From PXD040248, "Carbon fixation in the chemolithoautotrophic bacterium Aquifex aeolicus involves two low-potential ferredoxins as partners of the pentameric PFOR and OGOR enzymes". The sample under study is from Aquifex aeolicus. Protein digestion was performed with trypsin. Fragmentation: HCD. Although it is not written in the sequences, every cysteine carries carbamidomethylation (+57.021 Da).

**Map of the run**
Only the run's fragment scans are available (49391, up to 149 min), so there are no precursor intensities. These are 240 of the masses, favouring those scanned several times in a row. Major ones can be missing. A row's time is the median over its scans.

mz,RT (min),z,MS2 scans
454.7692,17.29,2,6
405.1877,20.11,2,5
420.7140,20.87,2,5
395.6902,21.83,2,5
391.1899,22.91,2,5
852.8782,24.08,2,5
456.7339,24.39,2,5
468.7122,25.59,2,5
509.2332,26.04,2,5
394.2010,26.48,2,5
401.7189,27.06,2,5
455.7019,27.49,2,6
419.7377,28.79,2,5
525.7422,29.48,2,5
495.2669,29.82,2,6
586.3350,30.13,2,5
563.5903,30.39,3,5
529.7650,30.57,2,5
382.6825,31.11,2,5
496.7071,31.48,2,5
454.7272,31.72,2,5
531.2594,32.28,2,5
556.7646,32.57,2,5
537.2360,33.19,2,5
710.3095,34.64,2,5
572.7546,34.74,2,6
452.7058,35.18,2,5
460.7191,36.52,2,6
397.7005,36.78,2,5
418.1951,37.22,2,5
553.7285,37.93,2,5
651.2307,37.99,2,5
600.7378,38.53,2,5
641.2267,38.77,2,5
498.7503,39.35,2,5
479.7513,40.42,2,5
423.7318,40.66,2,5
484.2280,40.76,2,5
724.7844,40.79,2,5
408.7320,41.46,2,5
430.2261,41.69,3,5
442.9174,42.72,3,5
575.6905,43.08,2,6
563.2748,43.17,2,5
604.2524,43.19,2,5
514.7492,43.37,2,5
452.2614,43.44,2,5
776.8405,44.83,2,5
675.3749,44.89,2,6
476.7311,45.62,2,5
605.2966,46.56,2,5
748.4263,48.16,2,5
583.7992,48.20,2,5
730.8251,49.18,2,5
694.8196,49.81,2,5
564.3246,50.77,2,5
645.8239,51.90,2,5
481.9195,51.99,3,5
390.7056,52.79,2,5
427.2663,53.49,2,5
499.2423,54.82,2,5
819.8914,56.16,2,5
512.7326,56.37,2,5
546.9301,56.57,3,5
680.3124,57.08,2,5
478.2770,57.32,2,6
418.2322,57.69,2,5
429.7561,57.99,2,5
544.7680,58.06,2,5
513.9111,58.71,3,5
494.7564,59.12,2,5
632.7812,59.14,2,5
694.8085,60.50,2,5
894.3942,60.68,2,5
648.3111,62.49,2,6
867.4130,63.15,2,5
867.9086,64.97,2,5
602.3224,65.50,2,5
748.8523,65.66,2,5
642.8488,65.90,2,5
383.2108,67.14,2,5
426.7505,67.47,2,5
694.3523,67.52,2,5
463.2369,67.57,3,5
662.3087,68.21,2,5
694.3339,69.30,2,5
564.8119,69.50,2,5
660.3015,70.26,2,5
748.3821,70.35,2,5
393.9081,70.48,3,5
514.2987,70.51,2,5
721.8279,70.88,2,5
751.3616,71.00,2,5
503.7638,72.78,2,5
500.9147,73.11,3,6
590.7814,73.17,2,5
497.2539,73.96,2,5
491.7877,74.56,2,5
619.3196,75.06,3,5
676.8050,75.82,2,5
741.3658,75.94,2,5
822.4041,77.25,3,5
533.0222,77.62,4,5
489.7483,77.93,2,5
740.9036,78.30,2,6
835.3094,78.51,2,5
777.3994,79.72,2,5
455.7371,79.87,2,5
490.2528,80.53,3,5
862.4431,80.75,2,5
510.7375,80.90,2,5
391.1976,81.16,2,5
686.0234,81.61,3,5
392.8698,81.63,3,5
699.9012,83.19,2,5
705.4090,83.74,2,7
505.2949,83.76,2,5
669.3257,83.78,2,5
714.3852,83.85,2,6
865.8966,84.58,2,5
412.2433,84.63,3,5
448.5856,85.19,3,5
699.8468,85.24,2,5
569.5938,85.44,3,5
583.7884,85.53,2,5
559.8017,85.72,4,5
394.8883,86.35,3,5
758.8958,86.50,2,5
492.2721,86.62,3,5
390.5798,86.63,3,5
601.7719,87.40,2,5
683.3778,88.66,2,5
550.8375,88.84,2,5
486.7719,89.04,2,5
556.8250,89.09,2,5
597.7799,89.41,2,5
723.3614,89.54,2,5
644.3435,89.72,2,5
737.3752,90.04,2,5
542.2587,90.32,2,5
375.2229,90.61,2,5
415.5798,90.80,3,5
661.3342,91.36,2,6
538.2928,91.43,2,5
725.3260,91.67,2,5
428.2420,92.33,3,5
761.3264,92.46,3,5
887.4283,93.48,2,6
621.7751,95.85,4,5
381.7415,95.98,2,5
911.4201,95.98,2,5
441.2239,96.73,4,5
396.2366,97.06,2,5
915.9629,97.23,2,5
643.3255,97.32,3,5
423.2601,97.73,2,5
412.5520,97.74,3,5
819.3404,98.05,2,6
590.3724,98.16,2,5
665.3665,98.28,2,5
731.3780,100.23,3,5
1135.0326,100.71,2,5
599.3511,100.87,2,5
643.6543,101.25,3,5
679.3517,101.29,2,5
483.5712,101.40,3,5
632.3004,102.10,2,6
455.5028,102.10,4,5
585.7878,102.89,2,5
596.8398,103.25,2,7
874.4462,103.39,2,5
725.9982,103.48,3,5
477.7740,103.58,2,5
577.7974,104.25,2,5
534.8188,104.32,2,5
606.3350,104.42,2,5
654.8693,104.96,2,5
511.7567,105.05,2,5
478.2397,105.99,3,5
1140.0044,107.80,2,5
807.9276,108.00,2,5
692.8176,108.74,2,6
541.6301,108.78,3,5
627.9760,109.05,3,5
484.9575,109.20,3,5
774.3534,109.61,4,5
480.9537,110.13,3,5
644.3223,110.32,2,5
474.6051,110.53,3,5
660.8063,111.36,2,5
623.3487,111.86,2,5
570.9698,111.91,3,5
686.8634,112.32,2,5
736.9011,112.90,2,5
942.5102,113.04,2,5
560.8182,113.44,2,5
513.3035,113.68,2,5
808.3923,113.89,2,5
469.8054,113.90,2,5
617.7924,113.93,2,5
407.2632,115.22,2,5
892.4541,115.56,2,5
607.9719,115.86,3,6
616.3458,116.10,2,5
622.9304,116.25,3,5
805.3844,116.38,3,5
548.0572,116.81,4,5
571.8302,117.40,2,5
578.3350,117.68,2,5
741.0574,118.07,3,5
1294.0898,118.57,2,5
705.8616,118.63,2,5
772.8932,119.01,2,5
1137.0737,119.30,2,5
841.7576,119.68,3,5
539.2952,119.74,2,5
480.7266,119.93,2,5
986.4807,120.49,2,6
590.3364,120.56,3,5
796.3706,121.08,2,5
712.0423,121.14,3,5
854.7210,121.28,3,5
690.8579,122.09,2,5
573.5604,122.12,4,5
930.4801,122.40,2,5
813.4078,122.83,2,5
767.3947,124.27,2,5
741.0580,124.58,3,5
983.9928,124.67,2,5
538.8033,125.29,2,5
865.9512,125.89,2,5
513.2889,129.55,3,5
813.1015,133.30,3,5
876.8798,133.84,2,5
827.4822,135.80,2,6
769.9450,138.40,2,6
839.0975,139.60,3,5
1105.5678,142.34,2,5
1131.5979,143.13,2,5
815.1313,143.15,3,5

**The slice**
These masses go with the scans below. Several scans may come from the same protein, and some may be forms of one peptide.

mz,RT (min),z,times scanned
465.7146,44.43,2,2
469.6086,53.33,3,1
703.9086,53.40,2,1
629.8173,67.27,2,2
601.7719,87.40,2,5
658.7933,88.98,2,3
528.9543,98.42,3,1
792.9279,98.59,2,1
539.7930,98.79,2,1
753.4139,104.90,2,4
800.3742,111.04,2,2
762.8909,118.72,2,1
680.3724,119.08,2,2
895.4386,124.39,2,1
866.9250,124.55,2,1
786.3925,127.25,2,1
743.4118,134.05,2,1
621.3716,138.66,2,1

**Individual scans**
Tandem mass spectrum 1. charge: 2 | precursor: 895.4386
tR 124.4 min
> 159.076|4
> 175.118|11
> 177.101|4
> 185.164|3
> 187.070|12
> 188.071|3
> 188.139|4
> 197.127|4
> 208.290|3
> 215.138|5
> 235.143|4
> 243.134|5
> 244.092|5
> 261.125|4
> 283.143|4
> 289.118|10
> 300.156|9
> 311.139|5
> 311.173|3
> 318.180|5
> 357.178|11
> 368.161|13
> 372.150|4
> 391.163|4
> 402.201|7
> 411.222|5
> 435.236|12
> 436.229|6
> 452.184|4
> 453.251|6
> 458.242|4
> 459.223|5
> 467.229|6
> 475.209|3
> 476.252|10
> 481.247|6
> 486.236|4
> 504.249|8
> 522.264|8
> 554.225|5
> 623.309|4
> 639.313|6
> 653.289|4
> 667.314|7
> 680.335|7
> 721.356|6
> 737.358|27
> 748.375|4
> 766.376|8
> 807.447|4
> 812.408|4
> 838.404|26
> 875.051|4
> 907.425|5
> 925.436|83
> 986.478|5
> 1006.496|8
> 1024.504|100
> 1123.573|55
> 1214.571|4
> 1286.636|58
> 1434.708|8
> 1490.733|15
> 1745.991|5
Candidate sequences:
  GELGFYVVSTGGTSPYR, 0.99
From: NADH-quinone oxidoreductase subunit C/D 1 (nuoC1, O66826)
Explained peaks: a2 159.076, y1 175.118, b2 187.070, int EL-CO 215.138, int EL 243.134, int PY 261.125, int FY-CO 283.143, b3 300.156, int FY 311.139, int LGF 318.180, b4 357.178, int GFY 368.161, y3 435.236, int GFYV 467.229, a5 476.252, int LGFY 481.247, b5-H2O 486.236, b5 504.249, y4 522.264, y5 623.309, a6 639.313, b6 667.314, y6 680.335, y7 737.358, b7-H2O 748.375, b7 766.376, y8 838.404, y9-H2O 907.425, y9 925.436, y10-H2O 1006.496, y10 1024.504, y11 1123.573, y12 1286.636, b15-H2O 1434.708, y14 1490.733

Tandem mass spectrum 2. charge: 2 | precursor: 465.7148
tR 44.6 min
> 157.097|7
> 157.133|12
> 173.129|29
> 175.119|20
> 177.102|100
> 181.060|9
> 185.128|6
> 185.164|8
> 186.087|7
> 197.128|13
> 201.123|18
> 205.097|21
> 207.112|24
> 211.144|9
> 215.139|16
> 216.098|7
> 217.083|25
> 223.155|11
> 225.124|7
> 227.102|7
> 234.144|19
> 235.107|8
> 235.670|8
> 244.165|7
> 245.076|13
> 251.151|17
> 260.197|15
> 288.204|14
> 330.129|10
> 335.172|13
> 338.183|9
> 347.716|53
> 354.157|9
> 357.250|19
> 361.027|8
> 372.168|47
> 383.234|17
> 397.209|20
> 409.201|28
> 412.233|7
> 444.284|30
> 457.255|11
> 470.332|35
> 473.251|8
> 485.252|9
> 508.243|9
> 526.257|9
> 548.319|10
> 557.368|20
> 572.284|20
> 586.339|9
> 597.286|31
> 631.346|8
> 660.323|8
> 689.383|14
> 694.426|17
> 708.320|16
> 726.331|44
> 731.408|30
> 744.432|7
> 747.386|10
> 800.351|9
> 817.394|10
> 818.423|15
Candidate sequences:
  GFEAEYSK, 0.99
From: Uncharacterized protein aq_1583 (aq_1583, O67523)
Explained peaks: a2 177.102, b2 205.097, y2 234.144, int EAE 330.129, y3 397.209, y4-H2O 508.243, y4 526.257, y5 597.286, y6-H2O 708.320, y6 726.331

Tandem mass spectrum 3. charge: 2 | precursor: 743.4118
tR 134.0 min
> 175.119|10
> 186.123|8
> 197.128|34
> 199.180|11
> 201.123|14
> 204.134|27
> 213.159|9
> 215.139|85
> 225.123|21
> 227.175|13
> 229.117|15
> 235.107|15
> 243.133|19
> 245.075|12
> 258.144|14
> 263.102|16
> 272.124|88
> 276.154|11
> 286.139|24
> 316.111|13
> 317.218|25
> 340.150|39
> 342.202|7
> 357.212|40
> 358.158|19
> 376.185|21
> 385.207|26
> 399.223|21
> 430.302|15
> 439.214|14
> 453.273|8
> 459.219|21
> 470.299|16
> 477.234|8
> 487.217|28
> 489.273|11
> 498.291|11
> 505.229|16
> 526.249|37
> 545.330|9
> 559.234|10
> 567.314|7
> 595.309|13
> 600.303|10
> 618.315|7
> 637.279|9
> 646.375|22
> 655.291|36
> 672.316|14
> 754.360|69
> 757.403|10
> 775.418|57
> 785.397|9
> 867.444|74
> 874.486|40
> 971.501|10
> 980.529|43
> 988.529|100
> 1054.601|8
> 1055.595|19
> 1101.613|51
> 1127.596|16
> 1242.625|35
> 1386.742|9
Candidate sequences:
  VGDLLNVETDILGK, 0.99
From: Riboflavin synthase (ribE, O67604)
Explained peaks: y2-H2O 186.123, y2 204.134, b3 272.124, int GDL 286.139, y3 317.218, int DLL 342.202, a4 357.212, b4 385.207, int GDLL 399.223, y4 430.302, a5 470.299, b5 498.291, y5 545.330, b6-NH3 595.309, y6 646.375, y7-H2O 757.403, y7 775.418, y8 874.486, y9-NH3 971.501, y9 988.529, y10 1101.613, y13 1386.742

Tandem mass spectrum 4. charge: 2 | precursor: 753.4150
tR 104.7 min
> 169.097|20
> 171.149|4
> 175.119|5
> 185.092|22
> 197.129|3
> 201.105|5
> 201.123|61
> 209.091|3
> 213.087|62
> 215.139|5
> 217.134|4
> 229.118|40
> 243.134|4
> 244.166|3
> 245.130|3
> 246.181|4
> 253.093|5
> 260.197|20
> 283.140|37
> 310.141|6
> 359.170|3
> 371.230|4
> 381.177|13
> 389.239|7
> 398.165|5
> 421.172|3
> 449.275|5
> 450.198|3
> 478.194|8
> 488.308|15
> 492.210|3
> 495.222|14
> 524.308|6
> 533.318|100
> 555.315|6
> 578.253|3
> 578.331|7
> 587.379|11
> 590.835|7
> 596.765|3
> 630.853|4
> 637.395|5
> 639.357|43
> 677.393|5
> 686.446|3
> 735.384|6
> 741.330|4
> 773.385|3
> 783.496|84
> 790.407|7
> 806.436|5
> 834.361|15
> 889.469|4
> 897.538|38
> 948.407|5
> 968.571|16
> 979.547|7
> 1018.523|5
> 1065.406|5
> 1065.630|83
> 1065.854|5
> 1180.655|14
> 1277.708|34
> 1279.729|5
Candidate sequences:
  VEPDPANPVVVELK, 0.99
From: Uncharacterized protein aq_1583 (aq_1583, O67523)
Explained peaks: int PA 169.097, int PD-CO 185.092, int PV 197.129, a2 201.123, int PD 213.087, int EL-CO 215.139, b2 229.118, int EL 243.134, y2 260.197, int PAN 283.140, int PDP 310.141, y3-H2O 371.230, int PDPA 381.177, y3 389.239, int DPAN 398.165, y8++ 449.275, y4 488.308, int PDPAN 495.222, y10-H2O++ 524.308, y10++ 533.318, int PANPVV 578.331, y5 587.379, y11++ 590.835, y12-NH3++ 630.853, int PVVVEL 637.395, y12++ 639.357, y6 686.446, y7 783.496, y8 897.538, y9 968.571, b10 1018.523, y10 1065.630, y11 1180.655, y12 1277.708

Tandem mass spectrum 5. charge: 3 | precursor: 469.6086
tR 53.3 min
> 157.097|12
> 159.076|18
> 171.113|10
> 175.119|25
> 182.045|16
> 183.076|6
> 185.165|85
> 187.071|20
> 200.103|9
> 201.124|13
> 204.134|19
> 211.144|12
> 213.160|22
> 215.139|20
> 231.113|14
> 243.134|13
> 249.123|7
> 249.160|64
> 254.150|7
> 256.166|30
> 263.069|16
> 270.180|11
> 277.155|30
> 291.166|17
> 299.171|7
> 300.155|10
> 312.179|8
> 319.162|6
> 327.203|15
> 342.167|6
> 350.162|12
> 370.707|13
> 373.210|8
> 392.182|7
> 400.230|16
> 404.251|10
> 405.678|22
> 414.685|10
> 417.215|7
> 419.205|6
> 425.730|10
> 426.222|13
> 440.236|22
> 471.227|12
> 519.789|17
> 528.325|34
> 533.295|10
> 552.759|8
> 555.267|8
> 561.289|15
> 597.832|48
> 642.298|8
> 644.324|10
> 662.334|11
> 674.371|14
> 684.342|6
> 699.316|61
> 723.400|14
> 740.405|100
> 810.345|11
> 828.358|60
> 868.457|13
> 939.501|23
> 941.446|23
Candidate sequences:
  VIGVVAQPDKPAGR, 0.99
From: Methionyl-tRNA formyltransferase (fmt, O67890)
Explained peaks: y1 175.119, a2 185.165, b2 213.160, int GVV 256.166, b3 270.180, int VAQ 299.171, int GVVA 327.203, y7++ 370.707, y4 400.230, y8-H2O++ 425.730, y8-NH3++ 426.222, y10++ 519.789, y5 528.325, y12++ 597.832, y7 740.405, y8 868.457, y9 939.501
Apparently also in the isolation window: ADLYLEGSDQHR, 3+, precursor 468.56. Ions: b2 187.071, b3 300.155, y2 312.179, y3 440.236, y4 555.267, y5 642.298, y6 699.316, y7 828.358, y8 941.446

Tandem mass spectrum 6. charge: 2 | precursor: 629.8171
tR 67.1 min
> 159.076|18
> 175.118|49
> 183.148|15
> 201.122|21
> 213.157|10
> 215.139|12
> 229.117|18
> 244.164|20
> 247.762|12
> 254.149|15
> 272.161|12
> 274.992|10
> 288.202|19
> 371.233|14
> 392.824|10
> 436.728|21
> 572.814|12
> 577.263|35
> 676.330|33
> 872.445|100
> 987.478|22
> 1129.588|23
Candidate sequences:
  ASIDPVVGETDR, 0.99
From: NADH-quinone oxidoreductase subunit C/D 1 (nuoC1, O66826)
Explained peaks: b2 159.076, y1 175.118, int SI 201.122, int ID 229.117, a3 244.164, b3-H2O 254.149, b3 272.161, y8++ 436.728, y5 577.263, y6 676.330, y8 872.445, y9 987.478

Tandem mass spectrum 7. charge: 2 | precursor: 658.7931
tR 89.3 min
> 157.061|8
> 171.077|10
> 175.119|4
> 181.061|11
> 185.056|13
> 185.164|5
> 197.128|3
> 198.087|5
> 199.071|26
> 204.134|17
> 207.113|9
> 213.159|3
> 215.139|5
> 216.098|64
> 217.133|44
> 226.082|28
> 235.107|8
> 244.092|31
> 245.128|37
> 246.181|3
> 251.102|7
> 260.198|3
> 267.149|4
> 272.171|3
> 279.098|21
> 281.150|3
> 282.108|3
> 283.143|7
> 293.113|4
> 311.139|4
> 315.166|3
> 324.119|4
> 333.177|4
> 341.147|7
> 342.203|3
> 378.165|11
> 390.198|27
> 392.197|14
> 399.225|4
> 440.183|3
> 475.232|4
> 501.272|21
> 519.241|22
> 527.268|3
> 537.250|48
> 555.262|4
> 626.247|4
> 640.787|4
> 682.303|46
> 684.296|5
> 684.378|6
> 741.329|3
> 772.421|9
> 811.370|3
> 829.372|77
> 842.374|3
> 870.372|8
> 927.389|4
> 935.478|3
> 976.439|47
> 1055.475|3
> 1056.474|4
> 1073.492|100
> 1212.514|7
Candidate sequences:
  NEPFFYEGEGK, 0.99
From: NADH-quinone oxidoreductase subunit C/D 1 (nuoC1, O66826)
Explained peaks: y2 204.134, a2 216.098, int PF-CO 217.133, b2-H2O 226.082, b2 244.092, int PF 245.128, int FY-CO 283.143, int YE 293.113, int FY 311.139, y3-H2O 315.166, b3-NH3 324.119, y3 333.177, b3 341.147, y4 390.198, int PFF 392.197, int FYE 440.183, y5 519.241, y9++ 537.250, int PFFY 555.262, y6 682.303, int PFFYEG 741.329, y7 829.372, b7 927.389, y8 976.439, y9-H2O 1055.475, y9-NH3 1056.474, y9 1073.492

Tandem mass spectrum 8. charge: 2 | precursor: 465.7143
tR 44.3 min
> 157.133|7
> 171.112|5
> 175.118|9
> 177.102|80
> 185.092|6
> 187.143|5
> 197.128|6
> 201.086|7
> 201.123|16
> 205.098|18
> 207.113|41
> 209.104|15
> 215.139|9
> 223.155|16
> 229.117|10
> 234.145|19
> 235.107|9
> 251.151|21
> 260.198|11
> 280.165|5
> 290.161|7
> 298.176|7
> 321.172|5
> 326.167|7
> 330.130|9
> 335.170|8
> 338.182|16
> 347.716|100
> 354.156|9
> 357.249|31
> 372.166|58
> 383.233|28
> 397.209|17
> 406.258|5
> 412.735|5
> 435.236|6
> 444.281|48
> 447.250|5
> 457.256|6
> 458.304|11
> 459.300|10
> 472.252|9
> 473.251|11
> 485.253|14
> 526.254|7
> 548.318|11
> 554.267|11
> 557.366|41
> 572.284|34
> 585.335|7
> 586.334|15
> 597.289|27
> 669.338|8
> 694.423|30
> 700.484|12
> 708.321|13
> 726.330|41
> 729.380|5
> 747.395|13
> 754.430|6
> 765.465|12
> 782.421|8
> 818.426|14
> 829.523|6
The same precursor as scan 2 and at about the same time. Recurring here: scan 2's b2, y2, y3, y4, y5 and y6.
Candidate sequences:
  GFEAEYSK, 0.99
From: Uncharacterized protein aq_1583 (aq_1583, O67523)
Explained peaks: a2 177.102, b2 205.098, y2 234.145, int EAE 330.130, y3 397.209, y4 526.254, y5 597.289, y6-H2O 708.321, y6 726.330

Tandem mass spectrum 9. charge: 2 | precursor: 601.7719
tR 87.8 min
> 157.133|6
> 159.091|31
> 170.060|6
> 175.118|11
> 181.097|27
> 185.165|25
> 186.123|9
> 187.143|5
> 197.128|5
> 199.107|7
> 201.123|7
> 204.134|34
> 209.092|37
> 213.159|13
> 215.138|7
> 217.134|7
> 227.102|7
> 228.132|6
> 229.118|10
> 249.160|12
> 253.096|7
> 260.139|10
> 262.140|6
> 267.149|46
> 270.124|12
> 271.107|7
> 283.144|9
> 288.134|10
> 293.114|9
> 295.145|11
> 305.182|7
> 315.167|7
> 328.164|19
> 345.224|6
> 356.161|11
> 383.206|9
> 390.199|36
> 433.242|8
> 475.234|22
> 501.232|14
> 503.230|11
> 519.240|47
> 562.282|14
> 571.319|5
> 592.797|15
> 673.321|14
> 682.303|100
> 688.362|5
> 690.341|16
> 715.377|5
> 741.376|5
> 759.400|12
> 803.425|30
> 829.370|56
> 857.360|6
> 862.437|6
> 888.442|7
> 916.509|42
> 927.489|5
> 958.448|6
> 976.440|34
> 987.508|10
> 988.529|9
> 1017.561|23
Against scan 7, the neutral mass is about 114.04 Da lighter. The peaks in common include scan 7's y2, y4, y5, y6, y7 and y8. Shifted by that mass: that scan's b3 to 227.102 (b2 here).
Candidate sequences:
  EPFFYEGEGK, 0.99
From: NADH-quinone oxidoreductase subunit C/D 1 (nuoC1, O66826)
Explained peaks: y2-H2O 186.123, a2 199.107, y2 204.134, b2-H2O 209.092, b2 227.102, y3-H2O 315.167, b3-H2O 356.161, y4 390.199, y5-H2O 501.232, b4-H2O 503.230, y5 519.240, y6 682.303, y7 829.370, y8 976.440

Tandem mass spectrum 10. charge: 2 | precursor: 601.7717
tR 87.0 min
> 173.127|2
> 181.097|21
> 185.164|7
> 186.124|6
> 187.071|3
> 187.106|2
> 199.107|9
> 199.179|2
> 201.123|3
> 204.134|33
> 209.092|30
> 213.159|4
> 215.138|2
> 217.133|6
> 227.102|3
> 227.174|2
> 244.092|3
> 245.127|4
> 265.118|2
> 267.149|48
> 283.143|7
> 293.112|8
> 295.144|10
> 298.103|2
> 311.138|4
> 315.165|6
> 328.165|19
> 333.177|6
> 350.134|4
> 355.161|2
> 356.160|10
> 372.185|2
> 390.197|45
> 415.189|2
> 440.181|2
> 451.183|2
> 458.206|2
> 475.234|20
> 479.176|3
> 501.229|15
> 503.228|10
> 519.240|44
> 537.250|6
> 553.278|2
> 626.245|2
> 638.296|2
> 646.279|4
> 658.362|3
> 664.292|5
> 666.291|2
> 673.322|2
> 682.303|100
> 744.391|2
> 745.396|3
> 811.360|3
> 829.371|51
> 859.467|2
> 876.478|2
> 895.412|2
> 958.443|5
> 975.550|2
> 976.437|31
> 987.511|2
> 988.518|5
The same precursor as scan 9. Shared peaks include scan 9's b2, y2, y4, y5, y6, y7 and y8.
Candidate sequences:
  EPFFYEGEGK, 0.99
From: NADH-quinone oxidoreductase subunit C/D 1 (nuoC1, O66826)
Explained peaks: y2-H2O 186.124, int EG 187.071, y2-NH3 187.106, a2 199.107, y2 204.134, b2-H2O 209.092, int PF-CO 217.133, b2 227.102, int GEG 244.092, int PF 245.127, int YE-CO 265.118, int FF-CO 267.149, int FY-CO 283.143, int YE 293.112, int FF 295.144, int FY 311.138, y3-H2O 315.165, y3 333.177, int YEG 350.134, b3-H2O 356.160, y4-H2O 372.185, y4 390.197, y7++ 415.189, int FYE 440.181, int FFY 458.206, int YEGE 479.176, y5-H2O 501.229, b4-H2O 503.228, y5 519.240, y9++ 537.250, y6-H2O 664.292, b5-H2O 666.291, y6 682.303, y7-H2O 811.360, y7 829.371, y8 976.437

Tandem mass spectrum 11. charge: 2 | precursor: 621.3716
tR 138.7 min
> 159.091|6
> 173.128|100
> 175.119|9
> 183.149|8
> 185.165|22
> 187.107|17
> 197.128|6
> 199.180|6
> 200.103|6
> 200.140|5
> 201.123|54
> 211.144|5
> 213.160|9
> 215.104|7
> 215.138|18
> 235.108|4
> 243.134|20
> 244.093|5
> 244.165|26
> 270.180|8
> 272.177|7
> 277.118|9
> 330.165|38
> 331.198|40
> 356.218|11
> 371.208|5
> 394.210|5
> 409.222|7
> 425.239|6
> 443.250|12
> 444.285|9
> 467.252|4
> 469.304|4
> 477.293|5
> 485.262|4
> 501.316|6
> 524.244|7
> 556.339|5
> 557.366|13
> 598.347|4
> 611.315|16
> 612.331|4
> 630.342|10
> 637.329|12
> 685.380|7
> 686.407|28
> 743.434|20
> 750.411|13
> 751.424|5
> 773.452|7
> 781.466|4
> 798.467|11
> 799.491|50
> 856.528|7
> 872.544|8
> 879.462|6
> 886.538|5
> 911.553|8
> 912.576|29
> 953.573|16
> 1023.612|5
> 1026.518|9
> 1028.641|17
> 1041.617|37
Candidate sequences:
  SLEILELISPK, 0.99
From: Methionyl-tRNA formyltransferase (fmt, O67890)
Explained peaks: a2 173.128, b2 201.123, int LE-CO 215.138, int LE 243.134, y2 244.165, y5-H2O++ 270.180, b3 330.165, y3 331.198, int LEI 356.218, b4-H2O 425.239, b4 443.250, y4 444.285, int LEIL 469.304, int EILE 485.262, b5 556.339, y5 557.366, b6 685.380, y6 686.407, b7 798.467, y7 799.491, b8 911.553, y8 912.576, y9-H2O 1023.612, y9 1041.617

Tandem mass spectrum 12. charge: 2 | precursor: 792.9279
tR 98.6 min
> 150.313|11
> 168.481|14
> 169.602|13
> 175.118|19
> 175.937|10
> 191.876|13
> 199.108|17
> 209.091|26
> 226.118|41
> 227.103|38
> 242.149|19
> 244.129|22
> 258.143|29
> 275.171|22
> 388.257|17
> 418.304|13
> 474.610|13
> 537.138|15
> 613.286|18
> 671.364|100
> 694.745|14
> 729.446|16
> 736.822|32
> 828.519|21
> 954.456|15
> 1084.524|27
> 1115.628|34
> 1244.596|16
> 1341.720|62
Candidate sequences:
  DKPESAEVIDIIQK, 0.99
From: Uncharacterized protein aq_1583 (aq_1583, O67523)
Explained peaks: b2-H2O 226.118, b2-NH3 227.103, int IQ 242.149, b2 244.129, y2-NH3 258.143, y2 275.171, y3 388.257, int PESAEV 613.286, y12++ 671.364, y6 729.446, y7 828.519, b10 1084.524, y10 1115.628, y12 1341.720

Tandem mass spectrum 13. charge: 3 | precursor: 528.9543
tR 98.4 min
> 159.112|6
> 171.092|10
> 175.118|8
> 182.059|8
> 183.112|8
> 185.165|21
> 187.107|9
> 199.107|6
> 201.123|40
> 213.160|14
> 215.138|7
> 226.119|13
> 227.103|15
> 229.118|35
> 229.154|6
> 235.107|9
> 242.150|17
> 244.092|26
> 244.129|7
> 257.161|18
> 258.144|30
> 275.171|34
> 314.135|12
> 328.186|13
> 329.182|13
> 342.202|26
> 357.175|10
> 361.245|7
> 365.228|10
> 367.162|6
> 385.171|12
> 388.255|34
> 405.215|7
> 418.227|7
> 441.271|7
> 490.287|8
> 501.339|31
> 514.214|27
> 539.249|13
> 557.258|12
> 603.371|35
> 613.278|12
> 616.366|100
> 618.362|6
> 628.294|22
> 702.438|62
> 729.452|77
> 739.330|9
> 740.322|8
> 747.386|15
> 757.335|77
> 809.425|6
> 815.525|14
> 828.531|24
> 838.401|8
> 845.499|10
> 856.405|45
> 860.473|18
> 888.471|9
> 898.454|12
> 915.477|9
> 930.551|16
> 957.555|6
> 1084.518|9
Same neutral mass as scan 12, in a different charge state and at about the same time. The peaks in common include scan 12's b2, b10, y2, y3 and y6.
Candidate sequences:
  DKPESAEVIDIIQK, 0.99
From: Uncharacterized protein aq_1583 (aq_1583, O67523)
Explained peaks: b3++ 171.092, int VI-CO 185.165, int EV-CO 201.123, int VI 213.160, b2-H2O 226.119, b2-NH3 227.103, int EV 229.118, int IQ 242.150, b2 244.129, y2-H2O 257.161, y2-NH3 258.144, y2 275.171, int PES 314.135, int VID 328.186, int EVI 342.202, y6++ 365.228, int PESA 385.171, y3 388.255, int VIDI 441.271, y4 501.339, int PESAE 514.214, b5-H2O 539.249, b5 557.258, int PESAEV 613.278, y5 616.366, b6 628.294, y6 729.452, b7-H2O 739.330, b7 757.335, b8-H2O 838.401, b8 856.405, y8 957.555, b10 1084.518
Apparently also in the isolation window: GADIVIETLK, 2+, precursor 529.81. Ions: b3 244.092, b4 357.175, y3 361.245, y4 490.287, y5 603.371, y6 702.438, y7 815.525, y8 930.551

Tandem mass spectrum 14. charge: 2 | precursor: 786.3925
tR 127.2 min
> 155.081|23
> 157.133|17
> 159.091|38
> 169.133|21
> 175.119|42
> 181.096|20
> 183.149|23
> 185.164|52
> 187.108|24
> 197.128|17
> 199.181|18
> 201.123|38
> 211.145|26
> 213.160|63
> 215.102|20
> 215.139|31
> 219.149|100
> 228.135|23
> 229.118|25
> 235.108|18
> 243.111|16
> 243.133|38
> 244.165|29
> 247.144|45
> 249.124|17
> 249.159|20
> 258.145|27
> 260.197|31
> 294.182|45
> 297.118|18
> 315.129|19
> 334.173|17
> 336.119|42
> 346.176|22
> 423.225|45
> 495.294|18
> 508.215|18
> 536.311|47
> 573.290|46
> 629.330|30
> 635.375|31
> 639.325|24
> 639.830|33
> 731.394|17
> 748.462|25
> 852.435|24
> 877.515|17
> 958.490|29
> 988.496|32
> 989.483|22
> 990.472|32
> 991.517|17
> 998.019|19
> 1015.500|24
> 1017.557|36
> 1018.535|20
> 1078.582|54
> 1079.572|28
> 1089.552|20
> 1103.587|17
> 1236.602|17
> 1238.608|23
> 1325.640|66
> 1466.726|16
Candidate sequences:
  VFSCSNELVIEFK, 0.99
From: Uncharacterized protein aq_1583 (aq_1583, O67523)
Explained peaks: a2 219.149, b2 247.144, y2 294.182, b3 334.173, y3 423.225, y4 536.311, y5 635.375, y6 748.462, y7 877.515, y9 1078.582, y10 1238.608, y11 1325.640

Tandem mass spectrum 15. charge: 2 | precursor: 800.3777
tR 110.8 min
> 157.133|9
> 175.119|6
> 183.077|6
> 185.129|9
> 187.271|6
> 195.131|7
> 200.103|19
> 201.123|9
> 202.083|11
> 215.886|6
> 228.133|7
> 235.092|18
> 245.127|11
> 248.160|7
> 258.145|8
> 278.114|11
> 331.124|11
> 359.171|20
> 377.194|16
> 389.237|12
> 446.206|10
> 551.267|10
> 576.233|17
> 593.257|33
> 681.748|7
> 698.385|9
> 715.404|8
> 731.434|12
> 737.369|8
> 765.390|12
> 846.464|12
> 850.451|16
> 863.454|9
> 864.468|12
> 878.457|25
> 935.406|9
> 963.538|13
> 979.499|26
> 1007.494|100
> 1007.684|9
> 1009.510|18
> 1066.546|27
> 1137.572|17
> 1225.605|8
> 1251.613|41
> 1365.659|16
Candidate sequences:
  GYRPQLYEPFNSE, 0.90
From: Methionyl-tRNA formyltransferase (fmt, O67890)
Explained peaks: int NS 202.083, y2 235.092, int PF 245.127, y3-H2O 331.124, int PFN 359.171, b3 377.194, int PFNS 446.206, y5-NH3 576.233, y5 593.257, b7 878.457, a8 979.499, b8 1007.494, b10 1251.613, b11 1365.659

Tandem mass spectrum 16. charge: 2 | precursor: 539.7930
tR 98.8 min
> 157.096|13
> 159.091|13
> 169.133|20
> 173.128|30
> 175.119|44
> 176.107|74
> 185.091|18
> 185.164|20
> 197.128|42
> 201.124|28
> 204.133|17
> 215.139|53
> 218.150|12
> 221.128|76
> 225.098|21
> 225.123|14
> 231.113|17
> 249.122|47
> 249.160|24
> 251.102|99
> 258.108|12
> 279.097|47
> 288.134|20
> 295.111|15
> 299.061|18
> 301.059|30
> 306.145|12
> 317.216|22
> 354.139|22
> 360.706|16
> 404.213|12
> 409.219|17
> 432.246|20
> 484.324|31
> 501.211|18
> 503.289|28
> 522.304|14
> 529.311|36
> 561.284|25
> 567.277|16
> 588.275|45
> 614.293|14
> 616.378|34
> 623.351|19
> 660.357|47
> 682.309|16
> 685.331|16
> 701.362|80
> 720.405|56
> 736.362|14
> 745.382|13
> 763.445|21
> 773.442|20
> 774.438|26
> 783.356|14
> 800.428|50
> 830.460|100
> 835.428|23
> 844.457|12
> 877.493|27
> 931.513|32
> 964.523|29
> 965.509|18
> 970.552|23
Candidate sequences:
  FTGLVEDLGK, 0.99
From: Riboflavin synthase (ribE, O67604)
Explained peaks: y2 204.133, a2 221.128, b2-H2O 231.113, b2 249.122, b3-H2O 288.134, b3 306.145, y3 317.216, y4 432.246, y5 561.284, y6 660.357, y7 773.442, y8 830.460, y9 931.513
Apparently also in the isolation window: EIDPTLSFR, 2+, precursor 539.28. Ions: y1 175.119, y3 409.219, y4 522.304, y5 623.351, y6 720.405, y7 835.428

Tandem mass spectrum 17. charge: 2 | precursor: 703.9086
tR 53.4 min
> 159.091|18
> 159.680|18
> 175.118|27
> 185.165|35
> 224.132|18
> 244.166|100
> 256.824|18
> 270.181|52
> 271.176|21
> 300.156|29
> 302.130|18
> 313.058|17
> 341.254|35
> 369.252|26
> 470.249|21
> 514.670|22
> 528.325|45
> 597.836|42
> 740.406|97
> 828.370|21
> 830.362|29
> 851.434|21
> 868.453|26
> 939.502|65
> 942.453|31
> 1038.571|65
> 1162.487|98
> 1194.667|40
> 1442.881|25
Same neutral mass as scan 5, in a different charge state and at about the same time. The peaks in common include scan 5's b3, y1, y5, y7, y8, y9 and y12++.
Candidate sequences:
  VIGVVAQPDKPAGR, 0.99
From: Methionyl-tRNA formyltransferase (fmt, O67890)
Explained peaks: y1 175.118, a2 185.165, b3 270.181, a4 341.254, b4 369.252, y9++ 470.249, y5 528.325, y12++ 597.836, y7 740.406, y8-NH3 851.434, y8 868.453, y9 939.502, y10 1038.571, y12 1194.667

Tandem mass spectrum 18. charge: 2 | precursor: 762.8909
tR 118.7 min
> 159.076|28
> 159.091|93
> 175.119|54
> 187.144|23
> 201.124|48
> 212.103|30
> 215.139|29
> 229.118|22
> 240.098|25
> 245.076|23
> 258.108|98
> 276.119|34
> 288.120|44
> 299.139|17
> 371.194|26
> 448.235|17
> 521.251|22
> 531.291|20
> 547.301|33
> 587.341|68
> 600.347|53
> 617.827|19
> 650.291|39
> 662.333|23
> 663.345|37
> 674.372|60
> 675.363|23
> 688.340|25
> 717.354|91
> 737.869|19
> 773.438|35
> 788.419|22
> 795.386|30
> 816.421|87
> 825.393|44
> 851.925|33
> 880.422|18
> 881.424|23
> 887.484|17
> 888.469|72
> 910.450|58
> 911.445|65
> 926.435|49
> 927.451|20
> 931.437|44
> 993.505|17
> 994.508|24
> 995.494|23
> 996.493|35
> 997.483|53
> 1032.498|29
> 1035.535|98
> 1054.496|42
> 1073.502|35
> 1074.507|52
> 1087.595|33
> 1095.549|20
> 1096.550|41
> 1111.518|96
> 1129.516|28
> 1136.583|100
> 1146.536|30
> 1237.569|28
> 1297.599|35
Candidate sequences:
  SSTLTFDVSPETLK, 0.99
From: Riboflavin synthase (ribE, O67604)
Explained peaks: b3-H2O 258.108, b3 276.119, b4-H2O 371.194, y5 587.341, y6 674.372, y7 773.438, y8 888.469, y9 1035.535, y10 1136.583, b11-H2O 1146.536

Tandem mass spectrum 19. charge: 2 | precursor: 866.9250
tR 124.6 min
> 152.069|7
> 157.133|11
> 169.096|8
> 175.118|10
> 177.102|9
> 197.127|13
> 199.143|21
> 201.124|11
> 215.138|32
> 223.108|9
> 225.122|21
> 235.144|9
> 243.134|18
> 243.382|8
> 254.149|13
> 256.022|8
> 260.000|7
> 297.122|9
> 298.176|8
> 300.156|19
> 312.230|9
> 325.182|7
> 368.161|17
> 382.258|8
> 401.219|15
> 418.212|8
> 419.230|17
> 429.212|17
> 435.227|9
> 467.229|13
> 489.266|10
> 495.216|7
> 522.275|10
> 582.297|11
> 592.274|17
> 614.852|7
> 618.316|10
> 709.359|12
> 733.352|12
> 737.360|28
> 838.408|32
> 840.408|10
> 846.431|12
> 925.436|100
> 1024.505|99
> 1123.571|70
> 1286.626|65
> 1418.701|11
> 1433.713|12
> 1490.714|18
Against scan 1, the neutral mass is about 57.03 Da lighter. The peaks in common include that scan's y4, y7, y8, y9, y10, y11, y12 and y14. Shifted by that mass: that scan's b3 to 243.134 (b2 here), b4 to 300.156 (b3 here), b7 to 709.359 (b6 here).
Candidate sequences:
  ELGFYVVSTGGTSPYR, 0.90
From: NADH-quinone oxidoreductase subunit C/D 1 (nuoC1, O66826)
Explained peaks: y1 175.118, int VV 199.143, a2 215.138, b2-H2O 225.122, b2 243.134, b3 300.156, int GFY 368.161, y3-NH3 418.212, b4-H2O 429.212, y3 435.227, int GFYV 467.229, y4 522.275, b5-H2O 592.274, b6 709.359, y7 737.360, y8 838.408, y9 925.436, y10 1024.505, y11 1123.571, y12 1286.626, y13 1433.713, y14 1490.714

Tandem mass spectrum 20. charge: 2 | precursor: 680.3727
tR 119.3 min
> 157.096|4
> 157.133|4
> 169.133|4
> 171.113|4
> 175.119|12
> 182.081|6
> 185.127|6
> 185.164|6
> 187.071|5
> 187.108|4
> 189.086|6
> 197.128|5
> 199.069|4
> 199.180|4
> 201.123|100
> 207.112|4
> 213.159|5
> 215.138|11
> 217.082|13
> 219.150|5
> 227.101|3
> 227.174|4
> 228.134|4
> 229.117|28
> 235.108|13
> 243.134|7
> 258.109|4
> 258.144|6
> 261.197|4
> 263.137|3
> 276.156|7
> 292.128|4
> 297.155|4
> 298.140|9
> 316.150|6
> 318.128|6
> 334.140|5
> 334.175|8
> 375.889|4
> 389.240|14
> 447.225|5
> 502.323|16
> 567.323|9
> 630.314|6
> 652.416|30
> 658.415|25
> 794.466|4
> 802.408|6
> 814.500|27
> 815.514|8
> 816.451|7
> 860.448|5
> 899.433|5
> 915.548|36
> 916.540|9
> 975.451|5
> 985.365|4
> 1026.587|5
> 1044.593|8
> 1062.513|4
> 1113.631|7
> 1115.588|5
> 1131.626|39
Candidate sequences:
  DISETGVGVILEK, 0.99
From: Uncharacterized protein aq_1583 (aq_1583, O67523)
Explained peaks: int GV 157.096, int VI-CO 185.164, int SE-CO 189.086, int SE-H2O 199.069, int IL-CO 199.180, a2 201.123, int VI 213.159, int LE-CO 215.138, int SE 217.082, int IL 227.174, b2 229.117, int LE 243.134, y2-H2O 258.144, y2 276.156, b3-H2O 298.140, b3 316.150, int SET 318.128, y3 389.240, y4 502.323, y6 658.415, y8 814.500, y9 915.548, y10-H2O 1026.587, y10 1044.593, y11 1131.626

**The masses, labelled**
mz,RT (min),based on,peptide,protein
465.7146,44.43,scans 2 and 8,GFEAEYSK,aq_1583
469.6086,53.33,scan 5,VIGVVAQPDKPAGR,fmt
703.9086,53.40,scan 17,VIGVVAQPDKPAGR,fmt
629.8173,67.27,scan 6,ASIDPVVGETDR,nuoC1
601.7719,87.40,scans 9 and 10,EPFFYEGEGK,nuoC1
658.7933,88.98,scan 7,NEPFFYEGEGK,nuoC1
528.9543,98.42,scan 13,DKPESAEVIDIIQK,aq_1583
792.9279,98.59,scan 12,DKPESAEVIDIIQK,aq_1583
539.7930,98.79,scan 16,FTGLVEDLGK,ribE
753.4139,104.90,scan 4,VEPDPANPVVVELK,aq_1583
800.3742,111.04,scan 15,GYRPQLYEPFNSE,fmt
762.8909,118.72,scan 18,SSTLTFDVSPETLK,ribE
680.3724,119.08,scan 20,DISETGVGVILEK,aq_1583
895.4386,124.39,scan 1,GELGFYVVSTGGTSPYR,nuoC1
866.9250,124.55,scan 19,ELGFYVVSTGGTSPYR,nuoC1
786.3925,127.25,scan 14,VFSCSNELVIEFK,aq_1583
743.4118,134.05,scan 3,VGDLLNVETDILGK,ribE
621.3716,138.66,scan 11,SLEILELISPK,fmt

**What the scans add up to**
- Scans 1, 6, 7, 9, 10 and 19: 5 peptides of NADH-quinone oxidoreductase subunit C/D 1 (nuoC1, O66826). These scans cover residues 498-508, 535-551 and 582-593 of its 593 residues.
- Scans 2, 4, 8, 12, 13, 14 and 20: 5 peptides of Uncharacterized protein aq_1583 (aq_1583, O67523). These scans cover residues 80-92, 108-121, 133-159 and 198-205 of its 229 residues.
- Scans 3, 16 and 18: 3 peptides of Riboflavin synthase (ribE, O67604). These scans cover residues 2-11, 53-66 and 172-185 of its 207 residues.
- Scans 5, 11, 15 and 17: 3 peptides of Methionyl-tRNA formyltransferase (fmt, O67890). These scans cover residues 26-39, 269-279 and 291-303 of its 303 residues.